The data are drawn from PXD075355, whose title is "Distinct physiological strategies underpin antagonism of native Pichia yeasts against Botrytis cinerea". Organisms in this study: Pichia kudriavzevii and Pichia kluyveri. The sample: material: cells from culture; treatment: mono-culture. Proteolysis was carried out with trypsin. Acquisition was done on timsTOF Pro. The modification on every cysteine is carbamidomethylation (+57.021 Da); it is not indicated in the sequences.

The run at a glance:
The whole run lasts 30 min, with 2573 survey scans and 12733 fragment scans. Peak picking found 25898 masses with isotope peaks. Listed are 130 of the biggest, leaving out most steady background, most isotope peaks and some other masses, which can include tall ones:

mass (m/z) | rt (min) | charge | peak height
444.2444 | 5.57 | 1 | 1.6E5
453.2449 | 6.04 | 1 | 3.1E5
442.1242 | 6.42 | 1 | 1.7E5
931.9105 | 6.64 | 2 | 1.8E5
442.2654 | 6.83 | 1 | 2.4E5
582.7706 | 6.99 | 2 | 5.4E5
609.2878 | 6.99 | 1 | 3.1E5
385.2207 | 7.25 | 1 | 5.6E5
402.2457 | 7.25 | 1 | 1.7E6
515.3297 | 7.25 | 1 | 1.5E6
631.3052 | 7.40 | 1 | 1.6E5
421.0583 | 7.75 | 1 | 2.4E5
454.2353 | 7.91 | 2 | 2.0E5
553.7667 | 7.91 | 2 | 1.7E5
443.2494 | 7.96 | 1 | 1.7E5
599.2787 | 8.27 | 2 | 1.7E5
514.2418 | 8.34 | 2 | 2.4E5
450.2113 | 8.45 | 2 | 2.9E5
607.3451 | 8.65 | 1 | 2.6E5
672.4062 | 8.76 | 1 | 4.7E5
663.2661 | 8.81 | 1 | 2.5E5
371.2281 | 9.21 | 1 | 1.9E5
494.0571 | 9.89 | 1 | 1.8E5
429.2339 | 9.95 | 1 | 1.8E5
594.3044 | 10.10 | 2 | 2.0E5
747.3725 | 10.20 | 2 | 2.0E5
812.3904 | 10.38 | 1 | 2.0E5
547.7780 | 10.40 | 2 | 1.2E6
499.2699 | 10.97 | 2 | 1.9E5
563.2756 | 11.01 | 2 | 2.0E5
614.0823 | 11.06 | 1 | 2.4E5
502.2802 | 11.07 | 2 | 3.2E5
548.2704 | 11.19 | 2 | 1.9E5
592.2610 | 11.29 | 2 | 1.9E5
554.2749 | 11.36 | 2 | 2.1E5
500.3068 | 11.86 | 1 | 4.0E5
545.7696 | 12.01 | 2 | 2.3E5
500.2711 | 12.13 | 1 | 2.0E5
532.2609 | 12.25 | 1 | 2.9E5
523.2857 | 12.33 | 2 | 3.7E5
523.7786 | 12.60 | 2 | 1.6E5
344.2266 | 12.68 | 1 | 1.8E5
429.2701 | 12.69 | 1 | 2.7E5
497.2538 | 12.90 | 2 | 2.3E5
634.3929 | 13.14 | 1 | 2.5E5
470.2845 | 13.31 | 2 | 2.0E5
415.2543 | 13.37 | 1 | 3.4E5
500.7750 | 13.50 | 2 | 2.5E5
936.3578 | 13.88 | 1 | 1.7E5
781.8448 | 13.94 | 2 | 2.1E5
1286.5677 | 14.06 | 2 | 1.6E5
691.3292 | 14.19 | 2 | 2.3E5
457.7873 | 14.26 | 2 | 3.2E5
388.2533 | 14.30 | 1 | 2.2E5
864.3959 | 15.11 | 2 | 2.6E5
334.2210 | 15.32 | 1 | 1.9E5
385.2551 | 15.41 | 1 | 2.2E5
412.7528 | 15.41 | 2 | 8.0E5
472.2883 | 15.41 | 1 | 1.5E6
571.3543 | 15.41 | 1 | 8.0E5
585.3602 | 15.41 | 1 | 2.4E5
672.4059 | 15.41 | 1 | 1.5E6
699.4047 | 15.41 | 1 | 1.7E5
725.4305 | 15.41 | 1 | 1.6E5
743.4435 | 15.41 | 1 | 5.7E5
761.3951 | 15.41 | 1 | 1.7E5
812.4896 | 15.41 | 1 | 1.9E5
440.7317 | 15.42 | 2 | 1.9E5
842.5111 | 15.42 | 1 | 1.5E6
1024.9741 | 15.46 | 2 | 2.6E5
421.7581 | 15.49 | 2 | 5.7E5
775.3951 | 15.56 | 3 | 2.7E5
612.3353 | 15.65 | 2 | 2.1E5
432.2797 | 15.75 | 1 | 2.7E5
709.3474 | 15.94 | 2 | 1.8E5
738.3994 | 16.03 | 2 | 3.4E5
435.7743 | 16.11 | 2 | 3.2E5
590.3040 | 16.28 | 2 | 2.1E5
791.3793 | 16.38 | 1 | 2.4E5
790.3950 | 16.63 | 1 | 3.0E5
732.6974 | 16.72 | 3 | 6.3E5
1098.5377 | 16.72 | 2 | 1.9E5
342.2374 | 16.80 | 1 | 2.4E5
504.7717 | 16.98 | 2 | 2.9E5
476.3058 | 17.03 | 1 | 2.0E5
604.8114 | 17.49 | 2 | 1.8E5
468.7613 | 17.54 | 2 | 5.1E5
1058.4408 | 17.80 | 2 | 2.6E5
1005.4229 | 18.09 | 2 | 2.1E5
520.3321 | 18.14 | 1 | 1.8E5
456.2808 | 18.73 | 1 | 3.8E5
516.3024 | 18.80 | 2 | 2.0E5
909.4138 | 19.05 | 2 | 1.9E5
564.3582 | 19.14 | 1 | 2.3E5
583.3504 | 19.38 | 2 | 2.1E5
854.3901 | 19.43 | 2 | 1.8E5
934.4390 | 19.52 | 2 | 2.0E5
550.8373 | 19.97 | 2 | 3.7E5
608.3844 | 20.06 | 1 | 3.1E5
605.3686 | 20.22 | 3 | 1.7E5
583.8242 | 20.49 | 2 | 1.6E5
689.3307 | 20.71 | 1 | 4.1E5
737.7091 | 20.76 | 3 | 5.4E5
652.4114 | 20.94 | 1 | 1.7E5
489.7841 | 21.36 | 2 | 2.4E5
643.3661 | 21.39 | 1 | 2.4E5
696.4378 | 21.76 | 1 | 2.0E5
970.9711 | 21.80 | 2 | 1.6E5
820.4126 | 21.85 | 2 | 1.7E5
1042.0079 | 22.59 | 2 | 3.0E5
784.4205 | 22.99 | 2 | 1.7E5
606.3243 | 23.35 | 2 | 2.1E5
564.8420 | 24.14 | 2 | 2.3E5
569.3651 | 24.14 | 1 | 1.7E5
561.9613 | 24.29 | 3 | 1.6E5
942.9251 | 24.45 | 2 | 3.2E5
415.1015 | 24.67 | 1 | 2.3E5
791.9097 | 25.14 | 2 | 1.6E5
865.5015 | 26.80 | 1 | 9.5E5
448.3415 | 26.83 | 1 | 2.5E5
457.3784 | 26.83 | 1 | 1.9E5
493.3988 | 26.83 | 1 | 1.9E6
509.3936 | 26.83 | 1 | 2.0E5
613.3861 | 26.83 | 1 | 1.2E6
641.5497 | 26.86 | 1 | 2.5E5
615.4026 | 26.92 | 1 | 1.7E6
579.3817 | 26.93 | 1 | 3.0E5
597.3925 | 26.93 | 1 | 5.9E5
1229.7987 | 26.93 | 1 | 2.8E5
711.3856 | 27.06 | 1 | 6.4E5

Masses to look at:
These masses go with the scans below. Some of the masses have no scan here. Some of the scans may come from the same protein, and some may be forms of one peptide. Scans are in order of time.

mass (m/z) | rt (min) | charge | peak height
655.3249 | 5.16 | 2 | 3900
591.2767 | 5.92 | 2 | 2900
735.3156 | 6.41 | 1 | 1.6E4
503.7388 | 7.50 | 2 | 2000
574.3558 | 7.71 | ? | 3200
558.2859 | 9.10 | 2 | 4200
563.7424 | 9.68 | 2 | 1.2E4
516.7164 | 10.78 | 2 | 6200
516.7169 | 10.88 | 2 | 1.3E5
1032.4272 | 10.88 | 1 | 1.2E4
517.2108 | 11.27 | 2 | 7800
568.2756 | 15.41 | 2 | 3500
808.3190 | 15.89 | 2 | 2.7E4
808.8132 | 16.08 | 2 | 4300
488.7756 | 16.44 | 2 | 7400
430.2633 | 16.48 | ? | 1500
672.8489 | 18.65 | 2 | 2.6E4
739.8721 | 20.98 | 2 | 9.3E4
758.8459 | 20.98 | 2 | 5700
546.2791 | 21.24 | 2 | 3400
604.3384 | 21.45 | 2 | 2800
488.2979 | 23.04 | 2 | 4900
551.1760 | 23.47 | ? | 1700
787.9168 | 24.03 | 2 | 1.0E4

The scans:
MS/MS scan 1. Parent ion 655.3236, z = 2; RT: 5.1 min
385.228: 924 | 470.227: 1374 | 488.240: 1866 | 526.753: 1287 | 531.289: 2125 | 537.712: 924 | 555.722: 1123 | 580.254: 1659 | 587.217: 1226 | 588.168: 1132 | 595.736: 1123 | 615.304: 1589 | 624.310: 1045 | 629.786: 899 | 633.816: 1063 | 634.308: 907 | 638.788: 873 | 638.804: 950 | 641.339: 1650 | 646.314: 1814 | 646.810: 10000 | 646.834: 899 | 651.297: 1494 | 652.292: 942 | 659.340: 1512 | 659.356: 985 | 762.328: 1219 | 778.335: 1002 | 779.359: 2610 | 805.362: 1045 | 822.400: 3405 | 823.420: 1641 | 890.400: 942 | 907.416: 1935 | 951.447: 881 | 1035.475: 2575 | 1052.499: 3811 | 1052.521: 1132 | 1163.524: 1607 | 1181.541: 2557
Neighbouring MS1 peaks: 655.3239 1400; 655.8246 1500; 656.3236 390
Best match: KETEYQQQQK (very strong)
Source protein: High-mobility group nucleosome-binding protein (DAPK24_044330, A0AAV5R905)
Fragment ions:
mz,ion
470.23,b4-H2O
488.24,b4
526.75,y8^2+
531.29,y4
646.31,precursor-H2O^2+
646.81,precursor-NH3^2+
651.30,b5
659.34,y5
762.33,b6-NH3
779.36,b6
822.40,y6
890.40,b7-NH3
907.42,b7
951.45,y7
1035.48,b8
1052.50,y8
1163.52,b9
1181.54,y9

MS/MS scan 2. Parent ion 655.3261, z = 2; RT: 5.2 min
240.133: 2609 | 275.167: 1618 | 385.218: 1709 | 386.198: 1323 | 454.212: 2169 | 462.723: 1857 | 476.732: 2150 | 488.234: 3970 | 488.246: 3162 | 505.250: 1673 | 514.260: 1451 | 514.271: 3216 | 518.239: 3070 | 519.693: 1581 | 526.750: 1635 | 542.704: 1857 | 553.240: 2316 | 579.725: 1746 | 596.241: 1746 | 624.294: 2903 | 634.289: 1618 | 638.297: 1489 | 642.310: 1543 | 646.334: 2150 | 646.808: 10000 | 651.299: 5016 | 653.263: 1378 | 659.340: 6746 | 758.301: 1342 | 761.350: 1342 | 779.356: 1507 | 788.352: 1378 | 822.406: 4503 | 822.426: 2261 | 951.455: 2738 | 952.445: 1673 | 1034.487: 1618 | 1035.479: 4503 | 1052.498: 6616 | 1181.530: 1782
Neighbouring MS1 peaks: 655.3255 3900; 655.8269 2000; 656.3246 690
Same precursor as scan 1 and at about the same time. The peaks in common include scan 1's b6, b8, y5, y6, y7, y8, y8^2+ and y9.
Best match: KETEYQQQQK (very strong)
Source protein: High-mobility group nucleosome-binding protein (DAPK24_044330, A0AAV5R905)
Fragment ions:
mz,ion
240.13,b2-H2O
275.17,y2
385.22,y3-H2O
386.20,y3-NH3
454.21,b7^2+
488.23,b4
514.26,y4-NH3
518.24,b8^2+
526.75,y8^2+
642.31,y5-NH3
646.81,precursor-NH3^2+
651.30,b5
659.34,y5
761.35,b6-H2O
779.36,b6
822.41,y6
951.46,y7
1034.49,y8-H2O
1035.48,b8
1052.50,y8
1181.53,y9

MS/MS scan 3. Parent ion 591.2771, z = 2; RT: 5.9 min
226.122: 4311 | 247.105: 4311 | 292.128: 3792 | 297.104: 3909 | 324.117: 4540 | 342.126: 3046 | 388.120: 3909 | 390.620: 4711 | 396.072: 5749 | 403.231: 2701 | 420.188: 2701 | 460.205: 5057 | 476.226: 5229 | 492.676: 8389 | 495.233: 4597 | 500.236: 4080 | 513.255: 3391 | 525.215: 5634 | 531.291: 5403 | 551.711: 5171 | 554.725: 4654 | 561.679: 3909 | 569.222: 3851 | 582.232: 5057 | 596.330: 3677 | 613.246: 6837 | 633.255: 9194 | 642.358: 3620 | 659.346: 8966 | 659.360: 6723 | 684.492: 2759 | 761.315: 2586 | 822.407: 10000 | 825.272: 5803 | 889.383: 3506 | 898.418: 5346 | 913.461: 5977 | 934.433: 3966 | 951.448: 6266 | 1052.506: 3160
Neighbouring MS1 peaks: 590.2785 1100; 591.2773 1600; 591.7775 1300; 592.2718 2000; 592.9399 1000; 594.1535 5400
Against scan 1, this peptide measures about 128.09 Da lighter. Recurring here: scan 1's y4, y5, y6, y7 and y8.
Best match: ETEYQQQQK (very strong)
Source protein: High-mobility group nucleosome-binding protein (DAPK24_044330, A0AAV5R905)
Fragment ions:
mz,ion
342.13,b3-H2O
403.23,y3
420.19,YQQ internal
476.23,y7^2+
531.29,y4
633.26,b5-H2O
659.35,y5
761.32,b6-H2O
822.41,y6
889.38,b7-H2O
934.43,y7-NH3
951.45,y7
1052.51,y8

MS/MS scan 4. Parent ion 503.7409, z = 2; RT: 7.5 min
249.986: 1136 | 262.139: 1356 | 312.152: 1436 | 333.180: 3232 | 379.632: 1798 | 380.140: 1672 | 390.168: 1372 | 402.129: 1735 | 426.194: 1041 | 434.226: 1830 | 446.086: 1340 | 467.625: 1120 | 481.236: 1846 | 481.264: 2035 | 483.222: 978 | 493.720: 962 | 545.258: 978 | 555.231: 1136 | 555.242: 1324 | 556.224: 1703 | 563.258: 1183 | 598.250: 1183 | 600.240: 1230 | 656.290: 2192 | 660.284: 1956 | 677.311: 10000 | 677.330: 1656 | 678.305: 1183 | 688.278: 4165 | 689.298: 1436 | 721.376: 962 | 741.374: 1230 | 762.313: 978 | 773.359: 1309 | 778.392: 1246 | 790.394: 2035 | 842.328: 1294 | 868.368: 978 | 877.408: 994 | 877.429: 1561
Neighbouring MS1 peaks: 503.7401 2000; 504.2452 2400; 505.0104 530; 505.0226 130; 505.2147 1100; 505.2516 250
Best match: ESINETADK (very strong)
Source protein: Uncharacterized protein (DAPK24_029120, A0AAV5R4W4)
Fragment ions:
mz,ion
262.14,y2
312.15,b3-H2O
333.18,y3
426.19,b4-H2O
434.23,y4
545.26,y5-H2O
555.24,b5-H2O
556.22,b5-NH3
563.26,y5
656.29,b6-H2O
660.28,y6-NH3
677.31,y6
773.36,y7-NH3
790.39,y7
877.43,y8

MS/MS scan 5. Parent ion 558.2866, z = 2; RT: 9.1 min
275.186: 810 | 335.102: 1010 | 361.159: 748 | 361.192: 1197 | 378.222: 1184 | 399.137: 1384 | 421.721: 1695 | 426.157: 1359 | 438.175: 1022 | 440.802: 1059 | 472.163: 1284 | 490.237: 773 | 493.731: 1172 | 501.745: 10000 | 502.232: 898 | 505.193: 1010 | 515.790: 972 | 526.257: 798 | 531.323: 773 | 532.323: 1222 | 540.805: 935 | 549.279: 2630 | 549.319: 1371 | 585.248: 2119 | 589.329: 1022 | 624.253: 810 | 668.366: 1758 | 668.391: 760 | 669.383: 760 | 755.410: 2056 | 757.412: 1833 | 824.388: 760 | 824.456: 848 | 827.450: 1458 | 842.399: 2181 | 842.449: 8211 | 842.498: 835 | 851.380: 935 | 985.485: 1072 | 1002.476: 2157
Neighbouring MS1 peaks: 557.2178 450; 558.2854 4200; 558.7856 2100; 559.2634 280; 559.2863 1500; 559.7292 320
Best match: ICSSHSGLVR (very strong)
Source protein: 40S ribosomal protein S29 (BOH78_4203, A0A1V2LHP8)
Fragment ions:
mz,ion
335.10,CSS internal
361.16,b3
421.72,y8^2+
472.16,CSSH internal
501.75,y9^2+
531.32,y5
549.28,precursor-H2O^2+
585.25,b5
668.39,y6
755.41,y7
824.39,b8-H2O
842.40,b8
842.45,y8
1002.48,y9

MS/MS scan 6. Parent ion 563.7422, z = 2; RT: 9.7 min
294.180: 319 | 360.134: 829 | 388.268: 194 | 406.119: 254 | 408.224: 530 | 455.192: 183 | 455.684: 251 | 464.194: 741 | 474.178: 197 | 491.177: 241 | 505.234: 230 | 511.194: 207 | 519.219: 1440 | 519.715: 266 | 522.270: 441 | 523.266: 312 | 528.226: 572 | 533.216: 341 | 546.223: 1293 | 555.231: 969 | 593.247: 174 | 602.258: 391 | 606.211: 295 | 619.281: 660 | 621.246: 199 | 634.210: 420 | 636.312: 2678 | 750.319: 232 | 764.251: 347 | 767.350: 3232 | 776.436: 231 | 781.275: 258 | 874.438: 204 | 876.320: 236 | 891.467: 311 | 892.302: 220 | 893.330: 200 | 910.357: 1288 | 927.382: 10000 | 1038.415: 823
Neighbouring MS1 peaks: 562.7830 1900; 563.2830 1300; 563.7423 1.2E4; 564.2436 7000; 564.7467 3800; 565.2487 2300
Best match: AQCMNNNFK (very strong)
Source protein: chitinase (DAPK24_050700, A0AAV5RBX2)
Fragment ions:
mz,ion
294.18,y2
360.13,b3
406.12,CMN internal
408.22,y3
455.68,y7-NH3^2+
464.19,y7^2+
474.18,MNNN internal
491.18,b4
505.23,y4-NH3
519.72,y8-NH3^2+
522.27,y4
528.23,y8^2+
555.23,precursor-NH3^2+
619.28,y5-NH3
636.31,y5
750.32,y6-NH3
767.35,y6
910.36,y7-NH3
927.38,y7
1038.42,y8-NH3

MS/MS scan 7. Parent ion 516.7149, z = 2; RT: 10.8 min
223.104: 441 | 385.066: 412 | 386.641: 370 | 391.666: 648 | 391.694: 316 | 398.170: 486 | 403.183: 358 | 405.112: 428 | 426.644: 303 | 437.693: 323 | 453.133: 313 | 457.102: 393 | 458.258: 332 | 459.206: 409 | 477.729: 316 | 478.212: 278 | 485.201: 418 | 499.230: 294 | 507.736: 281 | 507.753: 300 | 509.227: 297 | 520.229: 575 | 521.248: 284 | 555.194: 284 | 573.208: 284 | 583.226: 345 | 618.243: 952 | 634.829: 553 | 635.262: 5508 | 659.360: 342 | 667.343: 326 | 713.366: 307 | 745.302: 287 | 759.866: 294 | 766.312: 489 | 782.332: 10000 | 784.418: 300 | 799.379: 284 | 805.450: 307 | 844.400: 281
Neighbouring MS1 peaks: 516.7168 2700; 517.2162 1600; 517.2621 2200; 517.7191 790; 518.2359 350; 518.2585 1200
Best match: SYFDGDNSK (strong)
Source protein: chitinase (DAPK24_050700, A0AAV5RBX2)
Fragment ions:
mz,ion
223.10,a2
391.67,y7^2+
398.17,b3
520.23,y5
618.24,y6-NH3
635.26,y6
782.33,y7

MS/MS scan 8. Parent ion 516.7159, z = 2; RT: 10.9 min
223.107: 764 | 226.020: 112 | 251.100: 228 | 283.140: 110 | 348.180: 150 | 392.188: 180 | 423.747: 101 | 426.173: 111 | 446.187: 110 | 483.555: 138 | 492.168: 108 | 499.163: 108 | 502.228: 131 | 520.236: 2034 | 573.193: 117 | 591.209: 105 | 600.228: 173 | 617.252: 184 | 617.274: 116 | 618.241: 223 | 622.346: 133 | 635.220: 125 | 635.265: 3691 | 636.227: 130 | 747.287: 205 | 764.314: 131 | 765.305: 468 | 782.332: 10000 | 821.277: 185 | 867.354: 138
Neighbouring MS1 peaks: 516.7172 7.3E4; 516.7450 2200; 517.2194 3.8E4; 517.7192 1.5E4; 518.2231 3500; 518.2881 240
Same precursor as scan 7 and at about the same time. The peaks in common include scan 7's y5, y6 and y7.
Best match: SYFDGDNSK (strong)
Source protein: chitinase (DAPK24_050700, A0AAV5RBX2)
Fragment ions:
mz,ion
223.11,a2
251.10,b2
446.19,y4-NH3
502.23,y5-H2O
520.24,y5
617.25,y6-H2O
618.24,y6-NH3
635.27,y6
764.31,y7-H2O
765.31,y7-NH3
782.33,y7

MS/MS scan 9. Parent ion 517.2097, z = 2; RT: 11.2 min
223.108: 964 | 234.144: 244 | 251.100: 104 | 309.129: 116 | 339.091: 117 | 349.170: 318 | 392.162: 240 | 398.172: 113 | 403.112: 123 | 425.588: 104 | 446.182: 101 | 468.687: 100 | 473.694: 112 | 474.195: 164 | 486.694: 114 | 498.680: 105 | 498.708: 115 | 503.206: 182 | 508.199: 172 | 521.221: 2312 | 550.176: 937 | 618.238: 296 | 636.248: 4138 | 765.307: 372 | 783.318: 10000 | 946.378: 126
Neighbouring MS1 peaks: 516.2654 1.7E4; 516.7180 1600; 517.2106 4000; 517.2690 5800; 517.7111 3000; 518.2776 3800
Against scan 8, the neutral mass is about 0.99 Da heavier. Recurring here: that scan's b2. Moved by the same mass: scan 8's y5 to 521.22, y6 to 636.25, y7 to 783.32.
Best match: SYFDGDN(+0.98)SK (very strong)
Source protein: chitinase (DAPK24_050700, A0AAV5RBX2)
Fragment ions:
mz,ion
223.11,a2
234.14,y2
251.10,b2
349.17,y3
392.16,y7^2+
398.17,b3
403.11,DGDN(+0.98) internal
473.69,y8^2+
503.21,y5-H2O
508.20,precursor-H2O^2+
521.22,y5
618.24,y6-H2O
636.25,y6
765.31,y7-H2O
783.32,y7
946.38,y8

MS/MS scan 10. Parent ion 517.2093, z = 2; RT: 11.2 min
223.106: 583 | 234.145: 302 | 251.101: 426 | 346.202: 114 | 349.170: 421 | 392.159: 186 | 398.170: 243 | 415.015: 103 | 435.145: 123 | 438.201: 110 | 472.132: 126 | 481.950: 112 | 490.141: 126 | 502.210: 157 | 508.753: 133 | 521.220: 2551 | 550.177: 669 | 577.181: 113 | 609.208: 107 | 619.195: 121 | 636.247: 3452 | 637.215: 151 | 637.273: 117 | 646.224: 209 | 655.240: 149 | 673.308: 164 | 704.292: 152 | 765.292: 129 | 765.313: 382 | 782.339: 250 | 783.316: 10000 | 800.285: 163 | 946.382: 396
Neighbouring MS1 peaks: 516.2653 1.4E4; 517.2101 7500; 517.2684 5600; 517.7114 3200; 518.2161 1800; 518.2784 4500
The same precursor as scan 9 and at about the same time. Recurring here: scan 9's b3, y2, y3, y5, y6, y7, y7^2+ and y8.
Best match: SYFDGDN(+0.98)SK (very strong)
Source protein: chitinase (DAPK24_050700, A0AAV5RBX2)
Fragment ions:
mz,ion
223.11,a2
234.15,y2
251.10,b2
349.17,y3
392.16,y7^2+
398.17,b3
521.22,y5
636.25,y6
765.31,y7-H2O
783.32,y7
800.29,b7
946.38,y8

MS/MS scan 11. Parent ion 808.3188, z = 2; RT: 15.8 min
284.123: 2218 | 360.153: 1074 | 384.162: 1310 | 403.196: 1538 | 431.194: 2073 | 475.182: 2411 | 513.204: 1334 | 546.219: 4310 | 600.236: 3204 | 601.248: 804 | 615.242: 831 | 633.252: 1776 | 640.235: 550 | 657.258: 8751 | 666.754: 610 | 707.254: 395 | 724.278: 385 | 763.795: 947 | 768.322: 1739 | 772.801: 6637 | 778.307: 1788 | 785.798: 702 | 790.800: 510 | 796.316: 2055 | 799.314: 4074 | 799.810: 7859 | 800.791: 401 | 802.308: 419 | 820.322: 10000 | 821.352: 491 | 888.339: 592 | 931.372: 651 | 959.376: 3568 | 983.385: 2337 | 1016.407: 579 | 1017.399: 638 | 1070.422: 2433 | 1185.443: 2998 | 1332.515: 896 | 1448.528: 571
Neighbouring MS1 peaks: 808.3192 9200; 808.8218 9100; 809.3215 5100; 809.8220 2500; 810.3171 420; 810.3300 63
Best match: APDFDSYYGSENNH (very strong)
Source protein: Peptidase A1 domain-containing protein (DAPK24_013060, A0AAV5QZR7)
Fragment ions:
mz,ion
284.12,b3
360.15,PDF internal
384.16,y3
403.20,a4
431.19,b4
475.18,PDFD internal
513.20,y4
546.22,b5
600.24,y5
615.24,b6-H2O
633.25,b6
640.24,y6-NH3
657.26,y6
666.75,y11^2+
724.28,y12^2+
763.80,y13-H2O^2+
768.32,a7
772.80,y13^2+
778.31,b7-H2O
796.32,b7
799.31,precursor-H2O^2+
799.81,precursor-NH3^2+
802.31,y7-H2O
820.32,y7
959.38,b8
983.39,y8
1016.41,b9
1070.42,y9
1185.44,y10
1332.52,y11

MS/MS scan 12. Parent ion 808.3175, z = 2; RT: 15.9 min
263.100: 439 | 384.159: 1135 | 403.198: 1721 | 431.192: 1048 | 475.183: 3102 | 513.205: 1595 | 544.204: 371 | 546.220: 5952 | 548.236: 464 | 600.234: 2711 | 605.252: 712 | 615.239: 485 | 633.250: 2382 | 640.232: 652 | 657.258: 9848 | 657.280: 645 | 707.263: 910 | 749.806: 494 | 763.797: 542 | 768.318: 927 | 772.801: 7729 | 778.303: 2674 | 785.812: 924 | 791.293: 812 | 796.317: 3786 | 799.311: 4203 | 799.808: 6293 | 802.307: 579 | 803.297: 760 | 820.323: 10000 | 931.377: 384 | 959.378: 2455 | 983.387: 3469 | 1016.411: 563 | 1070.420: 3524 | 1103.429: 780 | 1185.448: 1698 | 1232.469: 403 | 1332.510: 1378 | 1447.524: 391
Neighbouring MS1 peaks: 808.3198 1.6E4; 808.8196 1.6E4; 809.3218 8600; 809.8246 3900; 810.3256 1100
The same precursor as scan 11 and at about the same time. The peaks in common include scan 11's y5, y6, y7, y8, y9, y10, y11 and y13^2+.
Best match: APDFDSYYGSENNH (very strong)
Source protein: Peptidase A1 domain-containing protein (DAPK24_013060, A0AAV5QZR7)
Fragment ions:
mz,ion
384.16,y3
403.20,a4
431.19,b4
475.18,PDFD internal
513.21,y4
546.22,b5
600.23,y5
605.25,a6
615.24,b6-H2O
633.25,b6
640.23,y6-NH3
657.26,y6
763.80,y13-H2O^2+
768.32,a7
772.80,y13^2+
778.30,b7-H2O
796.32,b7
799.31,precursor-H2O^2+
799.81,precursor-NH3^2+
802.31,y7-H2O
803.30,y7-NH3
820.32,y7
931.38,a8
959.38,b8
983.39,y8
1016.41,b9
1070.42,y9
1103.43,b10
1185.45,y10
1232.47,b11
1332.51,y11
1447.52,y12

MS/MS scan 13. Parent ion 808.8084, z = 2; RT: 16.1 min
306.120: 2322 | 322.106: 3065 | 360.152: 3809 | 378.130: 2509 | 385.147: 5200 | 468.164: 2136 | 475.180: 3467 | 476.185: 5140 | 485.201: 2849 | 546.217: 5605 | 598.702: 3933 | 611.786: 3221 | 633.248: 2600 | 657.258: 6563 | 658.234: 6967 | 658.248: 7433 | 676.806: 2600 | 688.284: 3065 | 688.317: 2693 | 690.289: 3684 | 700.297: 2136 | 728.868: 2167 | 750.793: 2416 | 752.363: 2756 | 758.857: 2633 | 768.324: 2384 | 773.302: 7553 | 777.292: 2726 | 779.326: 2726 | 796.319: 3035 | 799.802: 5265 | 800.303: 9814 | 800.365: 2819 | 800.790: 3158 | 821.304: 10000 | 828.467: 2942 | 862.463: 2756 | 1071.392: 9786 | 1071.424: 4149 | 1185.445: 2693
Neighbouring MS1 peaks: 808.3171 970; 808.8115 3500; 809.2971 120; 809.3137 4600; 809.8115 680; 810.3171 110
Best match: APDFDSYYGSENN(+0.98)H (weak); or APDFDSYYGSEN(+0.98)NH (very weak)
The doubt is over which residue is modified.
Source protein: Peptidase A1 domain-containing protein (DAPK24_013060, A0AAV5QZR7), if the peptide is right
Fragment ions, taking the likeliest candidate:
mz,ion
378.13,DFD internal
385.15,y3
475.18,PDFD internal
546.22,b5
633.25,b6
658.25,y6
768.32,a7
773.30,y13^2+
796.32,b7
799.80,precursor-H2O^2+
800.30,precursor-NH3^2+
821.30,y7
1071.39,y9

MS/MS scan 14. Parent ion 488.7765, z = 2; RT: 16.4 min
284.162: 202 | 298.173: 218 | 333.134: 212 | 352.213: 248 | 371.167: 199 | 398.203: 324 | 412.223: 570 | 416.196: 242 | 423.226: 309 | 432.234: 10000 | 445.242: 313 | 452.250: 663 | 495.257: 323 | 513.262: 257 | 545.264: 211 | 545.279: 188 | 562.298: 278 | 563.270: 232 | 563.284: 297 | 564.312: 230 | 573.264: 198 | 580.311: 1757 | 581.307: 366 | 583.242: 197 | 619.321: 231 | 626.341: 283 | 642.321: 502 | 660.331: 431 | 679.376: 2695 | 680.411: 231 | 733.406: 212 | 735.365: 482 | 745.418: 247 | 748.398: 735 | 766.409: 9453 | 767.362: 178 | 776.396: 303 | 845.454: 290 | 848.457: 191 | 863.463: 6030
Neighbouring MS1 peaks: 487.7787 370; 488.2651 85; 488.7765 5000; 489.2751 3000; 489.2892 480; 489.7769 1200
Best match: IPSVQTFGK (very strong)
Source protein: Small ribosomal subunit protein uS9 (BOH78_1510, A0A1V2LR15)
Fragment ions:
mz,ion
284.16,PSV internal
298.17,b3
423.23,y8-H2O^2+
432.23,y8^2+
452.25,y4
513.26,PSVQT internal
562.30,y5-H2O
563.28,y5-NH3
580.31,y5
660.33,PSVQTF internal
679.38,y6
748.40,y7-H2O
766.41,y7
845.45,y8-H2O
863.46,y8

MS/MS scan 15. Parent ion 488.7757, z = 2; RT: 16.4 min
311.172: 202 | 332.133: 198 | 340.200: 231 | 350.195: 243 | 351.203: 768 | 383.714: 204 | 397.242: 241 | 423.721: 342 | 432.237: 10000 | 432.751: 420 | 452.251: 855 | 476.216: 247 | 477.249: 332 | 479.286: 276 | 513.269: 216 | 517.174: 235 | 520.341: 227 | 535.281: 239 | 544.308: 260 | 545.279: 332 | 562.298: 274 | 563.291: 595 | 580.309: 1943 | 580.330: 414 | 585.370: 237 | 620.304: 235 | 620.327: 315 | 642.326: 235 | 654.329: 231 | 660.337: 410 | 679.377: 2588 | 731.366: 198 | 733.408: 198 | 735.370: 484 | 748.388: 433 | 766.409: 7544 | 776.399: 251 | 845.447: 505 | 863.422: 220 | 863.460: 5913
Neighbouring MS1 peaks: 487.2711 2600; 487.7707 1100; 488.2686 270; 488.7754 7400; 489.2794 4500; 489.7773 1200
Same precursor as scan 14 and at about the same time. The peaks in common include that scan's y4, y5, y6, y7, y8 and y8^2+.
Best match: IPSVQTFGK (very strong)
Source protein: Small ribosomal subunit protein uS9 (BOH78_1510, A0A1V2LR15)
Fragment ions:
mz,ion
351.20,y3
397.24,b4
423.72,y8-NH3^2+
432.24,y8^2+
452.25,y4
513.27,PSVQT internal
562.30,y5-H2O
580.31,y5
660.34,PSVQTF internal
679.38,y6
766.41,y7
845.45,y8-H2O
863.46,y8

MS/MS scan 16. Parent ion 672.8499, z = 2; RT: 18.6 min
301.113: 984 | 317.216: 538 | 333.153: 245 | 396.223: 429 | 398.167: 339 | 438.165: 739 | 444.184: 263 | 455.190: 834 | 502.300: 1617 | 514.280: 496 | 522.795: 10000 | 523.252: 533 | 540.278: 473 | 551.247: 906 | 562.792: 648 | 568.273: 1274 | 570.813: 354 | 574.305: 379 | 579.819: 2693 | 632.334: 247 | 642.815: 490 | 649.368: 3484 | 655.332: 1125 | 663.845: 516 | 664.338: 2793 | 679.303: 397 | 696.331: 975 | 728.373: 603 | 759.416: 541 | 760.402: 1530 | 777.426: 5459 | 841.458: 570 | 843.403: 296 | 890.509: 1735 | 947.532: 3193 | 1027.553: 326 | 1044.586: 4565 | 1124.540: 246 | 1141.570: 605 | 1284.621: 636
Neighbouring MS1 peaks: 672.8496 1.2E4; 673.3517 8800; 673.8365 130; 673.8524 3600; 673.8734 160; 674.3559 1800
Best match: ADNPGIQFGQIGK (very strong)
Source protein: High-mobility group nucleosome-binding protein (DAPK24_044330, A0AAV5R905)
Fragment ions:
mz,ion
301.11,b3
317.22,y3
396.22,PGIQ internal
398.17,b4
438.17,b5-NH3
455.19,b5
502.30,y5
514.28,y10-NH3^2+
522.80,y10^2+
540.28,a6
551.25,b6-NH3
568.27,b6
579.82,y11^2+
632.33,y6-NH3
649.37,y6
663.85,precursor-H2O^2+
664.34,precursor-NH3^2+
679.30,b7-NH3
696.33,b7
760.40,y7-NH3
777.43,y7
843.40,b8
890.51,y8
947.53,y9
1027.55,y10-NH3
1044.59,y10
1124.54,b11-NH3
1141.57,b11

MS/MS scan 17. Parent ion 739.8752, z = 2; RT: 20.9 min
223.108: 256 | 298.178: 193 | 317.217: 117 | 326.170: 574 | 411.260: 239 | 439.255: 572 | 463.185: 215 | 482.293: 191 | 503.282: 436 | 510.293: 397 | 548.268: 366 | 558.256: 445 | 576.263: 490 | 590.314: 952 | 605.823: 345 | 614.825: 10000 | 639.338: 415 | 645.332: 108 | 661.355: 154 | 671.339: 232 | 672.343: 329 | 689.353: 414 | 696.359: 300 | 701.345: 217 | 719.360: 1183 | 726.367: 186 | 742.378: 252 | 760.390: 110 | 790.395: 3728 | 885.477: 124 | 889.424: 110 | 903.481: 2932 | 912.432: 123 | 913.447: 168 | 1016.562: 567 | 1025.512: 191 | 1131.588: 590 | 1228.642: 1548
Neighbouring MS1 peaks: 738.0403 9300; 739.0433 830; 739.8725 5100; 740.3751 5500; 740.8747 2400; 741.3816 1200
Best match: SYPDILAESGEIGK (very strong)
Source protein: Peptidase A1 domain-containing protein (DAPK24_013060, A0AAV5QZR7)
Fragment ions:
mz,ion
223.11,a2
317.22,y3
326.17,PDI internal
439.26,PDIL internal
463.19,b4
503.28,y5
510.29,PDILA internal
548.27,a5
558.26,b5-H2O
576.26,b5
590.31,y6
605.82,y12-H2O^2+
614.83,y12^2+
639.34,PDILAE internal
661.36,a6
671.34,b6-H2O
689.35,b6
696.36,y13^2+
701.35,y7-H2O
719.36,y7
742.38,b7-H2O
760.39,b7
790.40,y8
885.48,y9-H2O
889.42,b8
903.48,y9
1016.56,y10
1131.59,y11
1228.64,y12

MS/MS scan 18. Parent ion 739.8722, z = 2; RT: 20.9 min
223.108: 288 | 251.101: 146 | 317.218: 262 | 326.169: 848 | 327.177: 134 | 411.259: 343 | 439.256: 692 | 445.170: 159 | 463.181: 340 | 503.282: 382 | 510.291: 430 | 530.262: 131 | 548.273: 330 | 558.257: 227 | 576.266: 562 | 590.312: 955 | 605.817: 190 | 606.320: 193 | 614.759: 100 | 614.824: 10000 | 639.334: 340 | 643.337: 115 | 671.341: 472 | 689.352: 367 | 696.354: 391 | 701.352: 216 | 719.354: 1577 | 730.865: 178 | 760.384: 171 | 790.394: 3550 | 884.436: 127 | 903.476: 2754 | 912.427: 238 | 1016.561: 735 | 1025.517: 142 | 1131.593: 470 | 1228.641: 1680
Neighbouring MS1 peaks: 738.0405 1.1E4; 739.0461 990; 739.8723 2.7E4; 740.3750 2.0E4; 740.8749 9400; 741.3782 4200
Same precursor as scan 17 and at about the same time. Shared peaks include that scan's y7, y8, y9, y10, y11, y12, y12^2+ and y13^2+.
Best match: SYPDILAESGEIGK (very strong)
Source protein: Peptidase A1 domain-containing protein (DAPK24_013060, A0AAV5QZR7)
Fragment ions:
mz,ion
223.11,a2
251.10,b2
317.22,y3
326.17,PDI internal
439.26,PDIL internal
445.17,b4-H2O
463.18,b4
503.28,y5
510.29,PDILA internal
548.27,a5
558.26,b5-H2O
576.27,b5
590.31,y6
605.82,y12-H2O^2+
606.32,y12-H2O^2+ isotope
614.82,y12^2+
639.33,PDILAE internal
671.34,b6-H2O
689.35,b6
696.35,y13^2+
701.35,y7-H2O
719.35,y7
730.87,precursor-H2O^2+
760.38,b7
790.39,y8
903.48,y9
1016.56,y10
1131.59,y11
1228.64,y12

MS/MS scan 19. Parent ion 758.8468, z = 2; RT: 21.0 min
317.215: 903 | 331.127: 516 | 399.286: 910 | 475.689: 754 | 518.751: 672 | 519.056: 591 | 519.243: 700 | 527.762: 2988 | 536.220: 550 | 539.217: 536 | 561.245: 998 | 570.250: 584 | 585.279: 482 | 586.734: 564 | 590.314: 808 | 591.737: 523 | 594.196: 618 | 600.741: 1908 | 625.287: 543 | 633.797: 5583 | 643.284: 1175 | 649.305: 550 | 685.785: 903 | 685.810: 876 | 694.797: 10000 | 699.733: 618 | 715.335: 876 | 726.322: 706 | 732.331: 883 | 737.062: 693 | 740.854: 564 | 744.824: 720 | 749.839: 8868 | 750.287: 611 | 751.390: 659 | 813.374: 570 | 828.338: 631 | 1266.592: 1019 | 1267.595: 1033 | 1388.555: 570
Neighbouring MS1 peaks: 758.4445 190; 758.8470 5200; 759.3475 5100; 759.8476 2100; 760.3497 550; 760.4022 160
Compared with scan 17, the neutral mass is about 37.94 Da heavier. Recurring here: that scan's y3 and y6. Moved by the same mass, divided by the ion's charge: that scan's y8 to 828.34, y12 to 1266.59, y12^2+ to 633.80, y13^2+ to 715.34.
Best match: SYPDILAESGEIGK and a calcium ion in place of two protons (+37.947 Da), position not fixed by the fragments (strong)
Source protein: Peptidase A1 domain-containing protein (DAPK24_013060, A0AAV5QZR7)
Fragment ions:
mz,ion
317.22,y3
518.75,y10-H2O^2+
519.24,y10-NH3^2+
527.76,y10^2+
585.28,y11^2+
590.31,y6
625.29,y12-NH3^2+
633.80,y12^2+
715.34,y13^2+
749.84,precursor-H2O^2+
828.34,y8
1266.59,y12
1267.60,y12 isotope

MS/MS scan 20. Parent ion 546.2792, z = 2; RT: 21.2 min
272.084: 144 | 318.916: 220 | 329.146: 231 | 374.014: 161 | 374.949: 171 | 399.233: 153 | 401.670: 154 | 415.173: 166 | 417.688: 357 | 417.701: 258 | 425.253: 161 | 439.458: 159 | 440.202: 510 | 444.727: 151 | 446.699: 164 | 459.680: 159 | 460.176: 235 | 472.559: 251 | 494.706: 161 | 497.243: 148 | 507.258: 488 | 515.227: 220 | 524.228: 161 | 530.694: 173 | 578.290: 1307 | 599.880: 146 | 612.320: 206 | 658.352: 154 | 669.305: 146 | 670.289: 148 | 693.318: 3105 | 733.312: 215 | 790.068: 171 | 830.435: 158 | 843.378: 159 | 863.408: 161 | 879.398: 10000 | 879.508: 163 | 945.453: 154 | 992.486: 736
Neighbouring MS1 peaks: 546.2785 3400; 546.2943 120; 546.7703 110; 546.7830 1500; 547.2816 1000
Best match: VLWDASWSK (very strong)
Source protein: chitinase (DAPK24_050700, A0AAV5RBX2)
Fragment ions:
mz,ion
399.23,b3
440.20,y7^2+
507.26,y4
578.29,y5
693.32,y6
879.40,y7
945.45,b8
992.49,y8

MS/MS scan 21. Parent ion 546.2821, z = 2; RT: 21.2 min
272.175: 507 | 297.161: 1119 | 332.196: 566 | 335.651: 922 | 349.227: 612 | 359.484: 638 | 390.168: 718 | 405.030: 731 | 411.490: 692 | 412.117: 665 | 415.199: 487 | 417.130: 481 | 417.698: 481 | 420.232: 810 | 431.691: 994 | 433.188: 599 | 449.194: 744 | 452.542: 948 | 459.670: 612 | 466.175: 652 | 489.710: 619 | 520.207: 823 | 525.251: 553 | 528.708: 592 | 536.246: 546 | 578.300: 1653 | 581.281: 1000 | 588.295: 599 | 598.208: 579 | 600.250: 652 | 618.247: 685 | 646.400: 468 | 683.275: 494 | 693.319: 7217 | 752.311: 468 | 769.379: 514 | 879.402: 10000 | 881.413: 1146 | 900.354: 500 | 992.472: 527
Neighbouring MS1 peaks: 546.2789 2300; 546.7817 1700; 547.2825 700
Same precursor as scan 20 and at about the same time. Shared peaks include that scan's y5, y6, y7 and y8.
Best match: VLWDASWSK (very strong)
Source protein: chitinase (DAPK24_050700, A0AAV5RBX2)
Fragment ions:
mz,ion
415.20,LWD internal
420.23,y3
431.69,y7-NH3^2+
578.30,y5
693.32,y6
879.40,y7
992.47,y8

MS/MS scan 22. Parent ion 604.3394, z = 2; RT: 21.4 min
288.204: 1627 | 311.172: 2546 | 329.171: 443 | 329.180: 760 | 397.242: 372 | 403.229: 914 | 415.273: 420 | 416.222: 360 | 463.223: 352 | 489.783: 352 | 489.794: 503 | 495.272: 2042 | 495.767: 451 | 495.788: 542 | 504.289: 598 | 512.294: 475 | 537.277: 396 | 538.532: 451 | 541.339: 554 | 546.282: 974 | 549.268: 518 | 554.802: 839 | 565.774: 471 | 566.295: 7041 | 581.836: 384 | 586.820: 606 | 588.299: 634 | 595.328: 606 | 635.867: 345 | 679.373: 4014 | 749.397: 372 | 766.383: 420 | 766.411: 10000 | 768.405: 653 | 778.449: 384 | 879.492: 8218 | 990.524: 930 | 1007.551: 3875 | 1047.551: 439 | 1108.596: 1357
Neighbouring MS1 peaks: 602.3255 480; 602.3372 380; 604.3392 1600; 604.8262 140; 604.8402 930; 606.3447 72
Best match: VTQLSLYDLR (very strong)
Source protein: Malate dehydrogenase (DAPK24_029370, A0AAV5R5T2)
Fragment ions:
mz,ion
288.20,y2
311.17,b3-H2O
329.18,b3
403.23,y3
495.27,y8-H2O^2+
495.77,y8-NH3^2+
504.29,y8^2+
546.28,y9-NH3^2+
549.27,y4-NH3
554.80,y9^2+
566.30,y4
595.33,precursor-H2O^2+
679.37,y5
749.40,y6-NH3
766.41,y6
879.49,y7
990.52,y8-NH3
1007.55,y8
1108.60,y9

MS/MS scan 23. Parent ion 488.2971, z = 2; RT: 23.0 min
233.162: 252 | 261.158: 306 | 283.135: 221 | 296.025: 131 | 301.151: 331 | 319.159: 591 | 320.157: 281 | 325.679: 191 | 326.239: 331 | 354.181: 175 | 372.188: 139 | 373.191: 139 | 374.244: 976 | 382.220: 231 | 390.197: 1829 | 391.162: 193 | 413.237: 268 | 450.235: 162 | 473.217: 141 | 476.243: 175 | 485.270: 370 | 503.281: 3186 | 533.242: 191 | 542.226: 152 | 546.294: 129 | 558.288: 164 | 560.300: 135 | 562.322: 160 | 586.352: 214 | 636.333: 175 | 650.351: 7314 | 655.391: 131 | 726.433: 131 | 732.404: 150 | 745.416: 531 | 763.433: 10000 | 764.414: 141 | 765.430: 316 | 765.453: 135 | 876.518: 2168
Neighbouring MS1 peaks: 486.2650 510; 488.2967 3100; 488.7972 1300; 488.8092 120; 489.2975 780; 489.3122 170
Best match: VLLFIADGK (very strong)
Source protein: Uncharacterized protein (DAPK24_040150, A0AAV5R7D3)
Fragment ions:
mz,ion
233.16,LF-CO internal
261.16,LF internal
301.15,y3-H2O
319.16,y3
325.68,y6^2+
326.24,b3
372.19,y4-H2O
374.24,LLF internal
382.22,y7^2+
390.20,y4
485.27,y5-H2O
503.28,y5
650.35,y6
745.42,y7-H2O
763.43,y7
876.52,y8

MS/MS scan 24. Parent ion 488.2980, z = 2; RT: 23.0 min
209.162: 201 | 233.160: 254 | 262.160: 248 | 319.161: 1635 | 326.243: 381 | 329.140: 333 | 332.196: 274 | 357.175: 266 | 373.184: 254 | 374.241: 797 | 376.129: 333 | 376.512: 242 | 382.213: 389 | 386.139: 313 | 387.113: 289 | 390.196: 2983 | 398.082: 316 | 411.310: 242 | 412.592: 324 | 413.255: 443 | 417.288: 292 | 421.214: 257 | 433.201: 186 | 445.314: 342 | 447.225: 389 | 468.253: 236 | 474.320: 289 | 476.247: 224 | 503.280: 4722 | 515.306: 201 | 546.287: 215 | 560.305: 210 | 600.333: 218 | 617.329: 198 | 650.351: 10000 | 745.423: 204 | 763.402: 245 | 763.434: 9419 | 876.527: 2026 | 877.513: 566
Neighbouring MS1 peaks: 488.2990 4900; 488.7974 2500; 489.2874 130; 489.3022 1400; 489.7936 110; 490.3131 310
The same precursor as scan 23 and at about the same time. Recurring here: scan 23's b3, y3, y4, y5, y6, y7 and y8.
Best match: VLLFIADGK (very strong)
Source protein: Uncharacterized protein (DAPK24_040150, A0AAV5R7D3)
Fragment ions:
mz,ion
319.16,y3
326.24,b3
332.20,FIA internal
357.18,IADG internal
374.24,LLF internal
390.20,y4
447.23,FIAD internal
503.28,y5
650.35,y6
745.42,y7-H2O
763.43,y7
876.53,y8

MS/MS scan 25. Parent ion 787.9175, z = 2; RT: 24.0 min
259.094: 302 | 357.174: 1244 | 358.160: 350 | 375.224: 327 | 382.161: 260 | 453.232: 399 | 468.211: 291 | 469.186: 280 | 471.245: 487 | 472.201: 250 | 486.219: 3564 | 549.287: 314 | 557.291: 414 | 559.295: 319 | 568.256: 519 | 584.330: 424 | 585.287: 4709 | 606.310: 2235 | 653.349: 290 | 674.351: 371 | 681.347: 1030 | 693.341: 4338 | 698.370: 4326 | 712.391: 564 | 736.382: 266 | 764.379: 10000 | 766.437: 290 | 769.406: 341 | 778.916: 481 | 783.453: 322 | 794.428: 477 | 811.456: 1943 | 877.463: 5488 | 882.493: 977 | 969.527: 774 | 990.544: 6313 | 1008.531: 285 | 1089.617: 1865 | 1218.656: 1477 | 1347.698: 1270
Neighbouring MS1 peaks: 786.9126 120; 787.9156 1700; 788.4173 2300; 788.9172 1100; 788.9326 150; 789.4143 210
Best match: NLEEVLIASGSSLDK (very strong)
Source protein: Uncharacterized protein (DAPK24_040150, A0AAV5R7D3)
Fragment ions:
mz,ion
259.09,EE internal
357.17,b3
358.16,EEV internal
375.22,y3
468.21,b4-H2O
471.25,LEEV internal
486.22,b4
549.29,y5
557.29,a5
568.26,b5-NH3
585.29,b5
606.31,y6
674.35,y13^2+
681.35,b6-NH3
693.34,y7
698.37,b6
764.38,y8
778.92,precursor-H2O^2+
794.43,b7-NH3
811.46,b7
877.46,y9
882.49,b8
969.53,b9
990.54,y10
1008.53,b10-H2O
1089.62,y11
1218.66,y12
1347.70,y13

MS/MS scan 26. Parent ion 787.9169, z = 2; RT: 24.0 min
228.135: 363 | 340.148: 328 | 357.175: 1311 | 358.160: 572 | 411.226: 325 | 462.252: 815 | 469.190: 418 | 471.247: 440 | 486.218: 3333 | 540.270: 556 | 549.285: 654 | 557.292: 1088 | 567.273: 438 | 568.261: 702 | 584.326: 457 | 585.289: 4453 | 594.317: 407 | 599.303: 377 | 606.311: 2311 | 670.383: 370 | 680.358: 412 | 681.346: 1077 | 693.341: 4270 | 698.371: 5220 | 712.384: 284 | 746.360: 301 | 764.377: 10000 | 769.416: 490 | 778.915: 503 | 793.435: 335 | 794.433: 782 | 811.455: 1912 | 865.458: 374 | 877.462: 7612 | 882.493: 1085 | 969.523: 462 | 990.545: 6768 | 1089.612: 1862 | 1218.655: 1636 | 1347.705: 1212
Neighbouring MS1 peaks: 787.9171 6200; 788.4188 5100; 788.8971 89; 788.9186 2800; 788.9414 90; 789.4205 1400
Same precursor as scan 25 and at about the same time. Shared peaks include that scan's y6, y7, y8, y9, y10, y11, y12 and y13.
Best match: NLEEVLIASGSSLDK (very strong)
Source protein: Uncharacterized protein (DAPK24_040150, A0AAV5R7D3)
Fragment ions:
mz,ion
228.14,b2
340.15,b3-NH3
357.18,b3
358.16,EEV internal
462.25,y4
469.19,b4-NH3
471.25,LEEV internal
486.22,b4
549.29,y5
557.29,a5
567.27,b5-H2O
568.26,b5-NH3
585.29,b5
606.31,y6
680.36,b6-H2O
681.35,b6-NH3
693.34,y7
698.37,b6
746.36,y8-H2O
764.38,y8
778.92,precursor-H2O^2+
794.43,b7-NH3
811.46,b7
865.46,b8-NH3
877.46,y9
882.49,b8
969.52,b9
990.55,y10
1089.61,y11
1218.66,y12
1347.71,y13

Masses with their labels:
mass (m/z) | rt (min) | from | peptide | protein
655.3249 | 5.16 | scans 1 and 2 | KETEYQQQQK | High-mobility group nucleosome-binding protein (A0AAV5R905)
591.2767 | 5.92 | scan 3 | ETEYQQQQK | High-mobility group nucleosome-binding protein (A0AAV5R905)
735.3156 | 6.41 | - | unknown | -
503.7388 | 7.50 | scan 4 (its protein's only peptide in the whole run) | ESINETADK | Uncharacterized protein (A0AAV5R4W4) (rests on one peptide)
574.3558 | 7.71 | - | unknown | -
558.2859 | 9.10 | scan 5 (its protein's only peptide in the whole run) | ICSSHSGLVR | 40S ribosomal protein S29 (A0A1V2LHP8) (rests on one peptide)
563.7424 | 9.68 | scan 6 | AQCMNNNFK | chitinase (A0AAV5RBX2)
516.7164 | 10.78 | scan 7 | SYFDGDNSK | chitinase (A0AAV5RBX2)
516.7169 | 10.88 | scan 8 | SYFDGDNSK | chitinase (A0AAV5RBX2)
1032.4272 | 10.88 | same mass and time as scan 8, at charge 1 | SYFDGDNSK | chitinase (A0AAV5RBX2)
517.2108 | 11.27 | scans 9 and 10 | SYFDGDN(+0.98)SK | chitinase (A0AAV5RBX2)
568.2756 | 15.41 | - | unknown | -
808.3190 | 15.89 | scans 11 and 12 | APDFDSYYGSENNH | Peptidase A1 domain-containing protein (A0AAV5QZR7)
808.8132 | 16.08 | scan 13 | APDFDSYYGSENN(+0.98)H (only a guess) | Peptidase A1 domain-containing protein (A0AAV5QZR7), if the peptide is right
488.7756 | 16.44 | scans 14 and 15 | IPSVQTFGK | Small ribosomal subunit protein uS9 (A0A1V2LR15)
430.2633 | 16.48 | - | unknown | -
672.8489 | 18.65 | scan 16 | ADNPGIQFGQIGK | High-mobility group nucleosome-binding protein (A0AAV5R905)
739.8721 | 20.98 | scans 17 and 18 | SYPDILAESGEIGK | Peptidase A1 domain-containing protein (A0AAV5QZR7)
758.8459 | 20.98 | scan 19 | SYPDILAESGEIGK and a calcium ion in place of two protons (+37.947 Da), position not fixed by the fragments | Peptidase A1 domain-containing protein (A0AAV5QZR7)
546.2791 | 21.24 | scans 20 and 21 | VLWDASWSK | chitinase (A0AAV5RBX2)
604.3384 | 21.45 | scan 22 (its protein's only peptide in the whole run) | VTQLSLYDLR | Malate dehydrogenase (A0AAV5R5T2) (rests on one peptide)
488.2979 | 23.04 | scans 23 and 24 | VLLFIADGK | Uncharacterized protein (A0AAV5R7D3)
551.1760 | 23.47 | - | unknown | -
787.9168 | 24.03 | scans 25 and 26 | NLEEVLIASGSSLDK | Uncharacterized protein (A0AAV5R7D3)

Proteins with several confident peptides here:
- Scans 1, 2, 3 and 16: 3 peptides of High-mobility group nucleosome-binding protein (DAPK24_044330, A0AAV5R905). These scans cover residues 46-58 and 97-106 of its 113 residues.
- Scans 6, 7, 8, 9, 10, 20 and 21: 3 peptides of chitinase (DAPK24_050700, A0AAV5RBX2). These scans cover residues 173-181, 287-295 and 478-486 of its 571 residues.
- Scans 11, 12, 17, 18 and 19: 2 peptides of Peptidase A1 domain-containing protein (DAPK24_013060, A0AAV5QZR7). These scans cover residues 391-404 and 705-718 of its 718 residues. Scan 13 may belong here too.
- Scans 23, 24, 25 and 26: 2 peptides of Uncharacterized protein (DAPK24_040150, A0AAV5R7D3). These scans cover residues 56-70 and 74-82 of its 130 residues.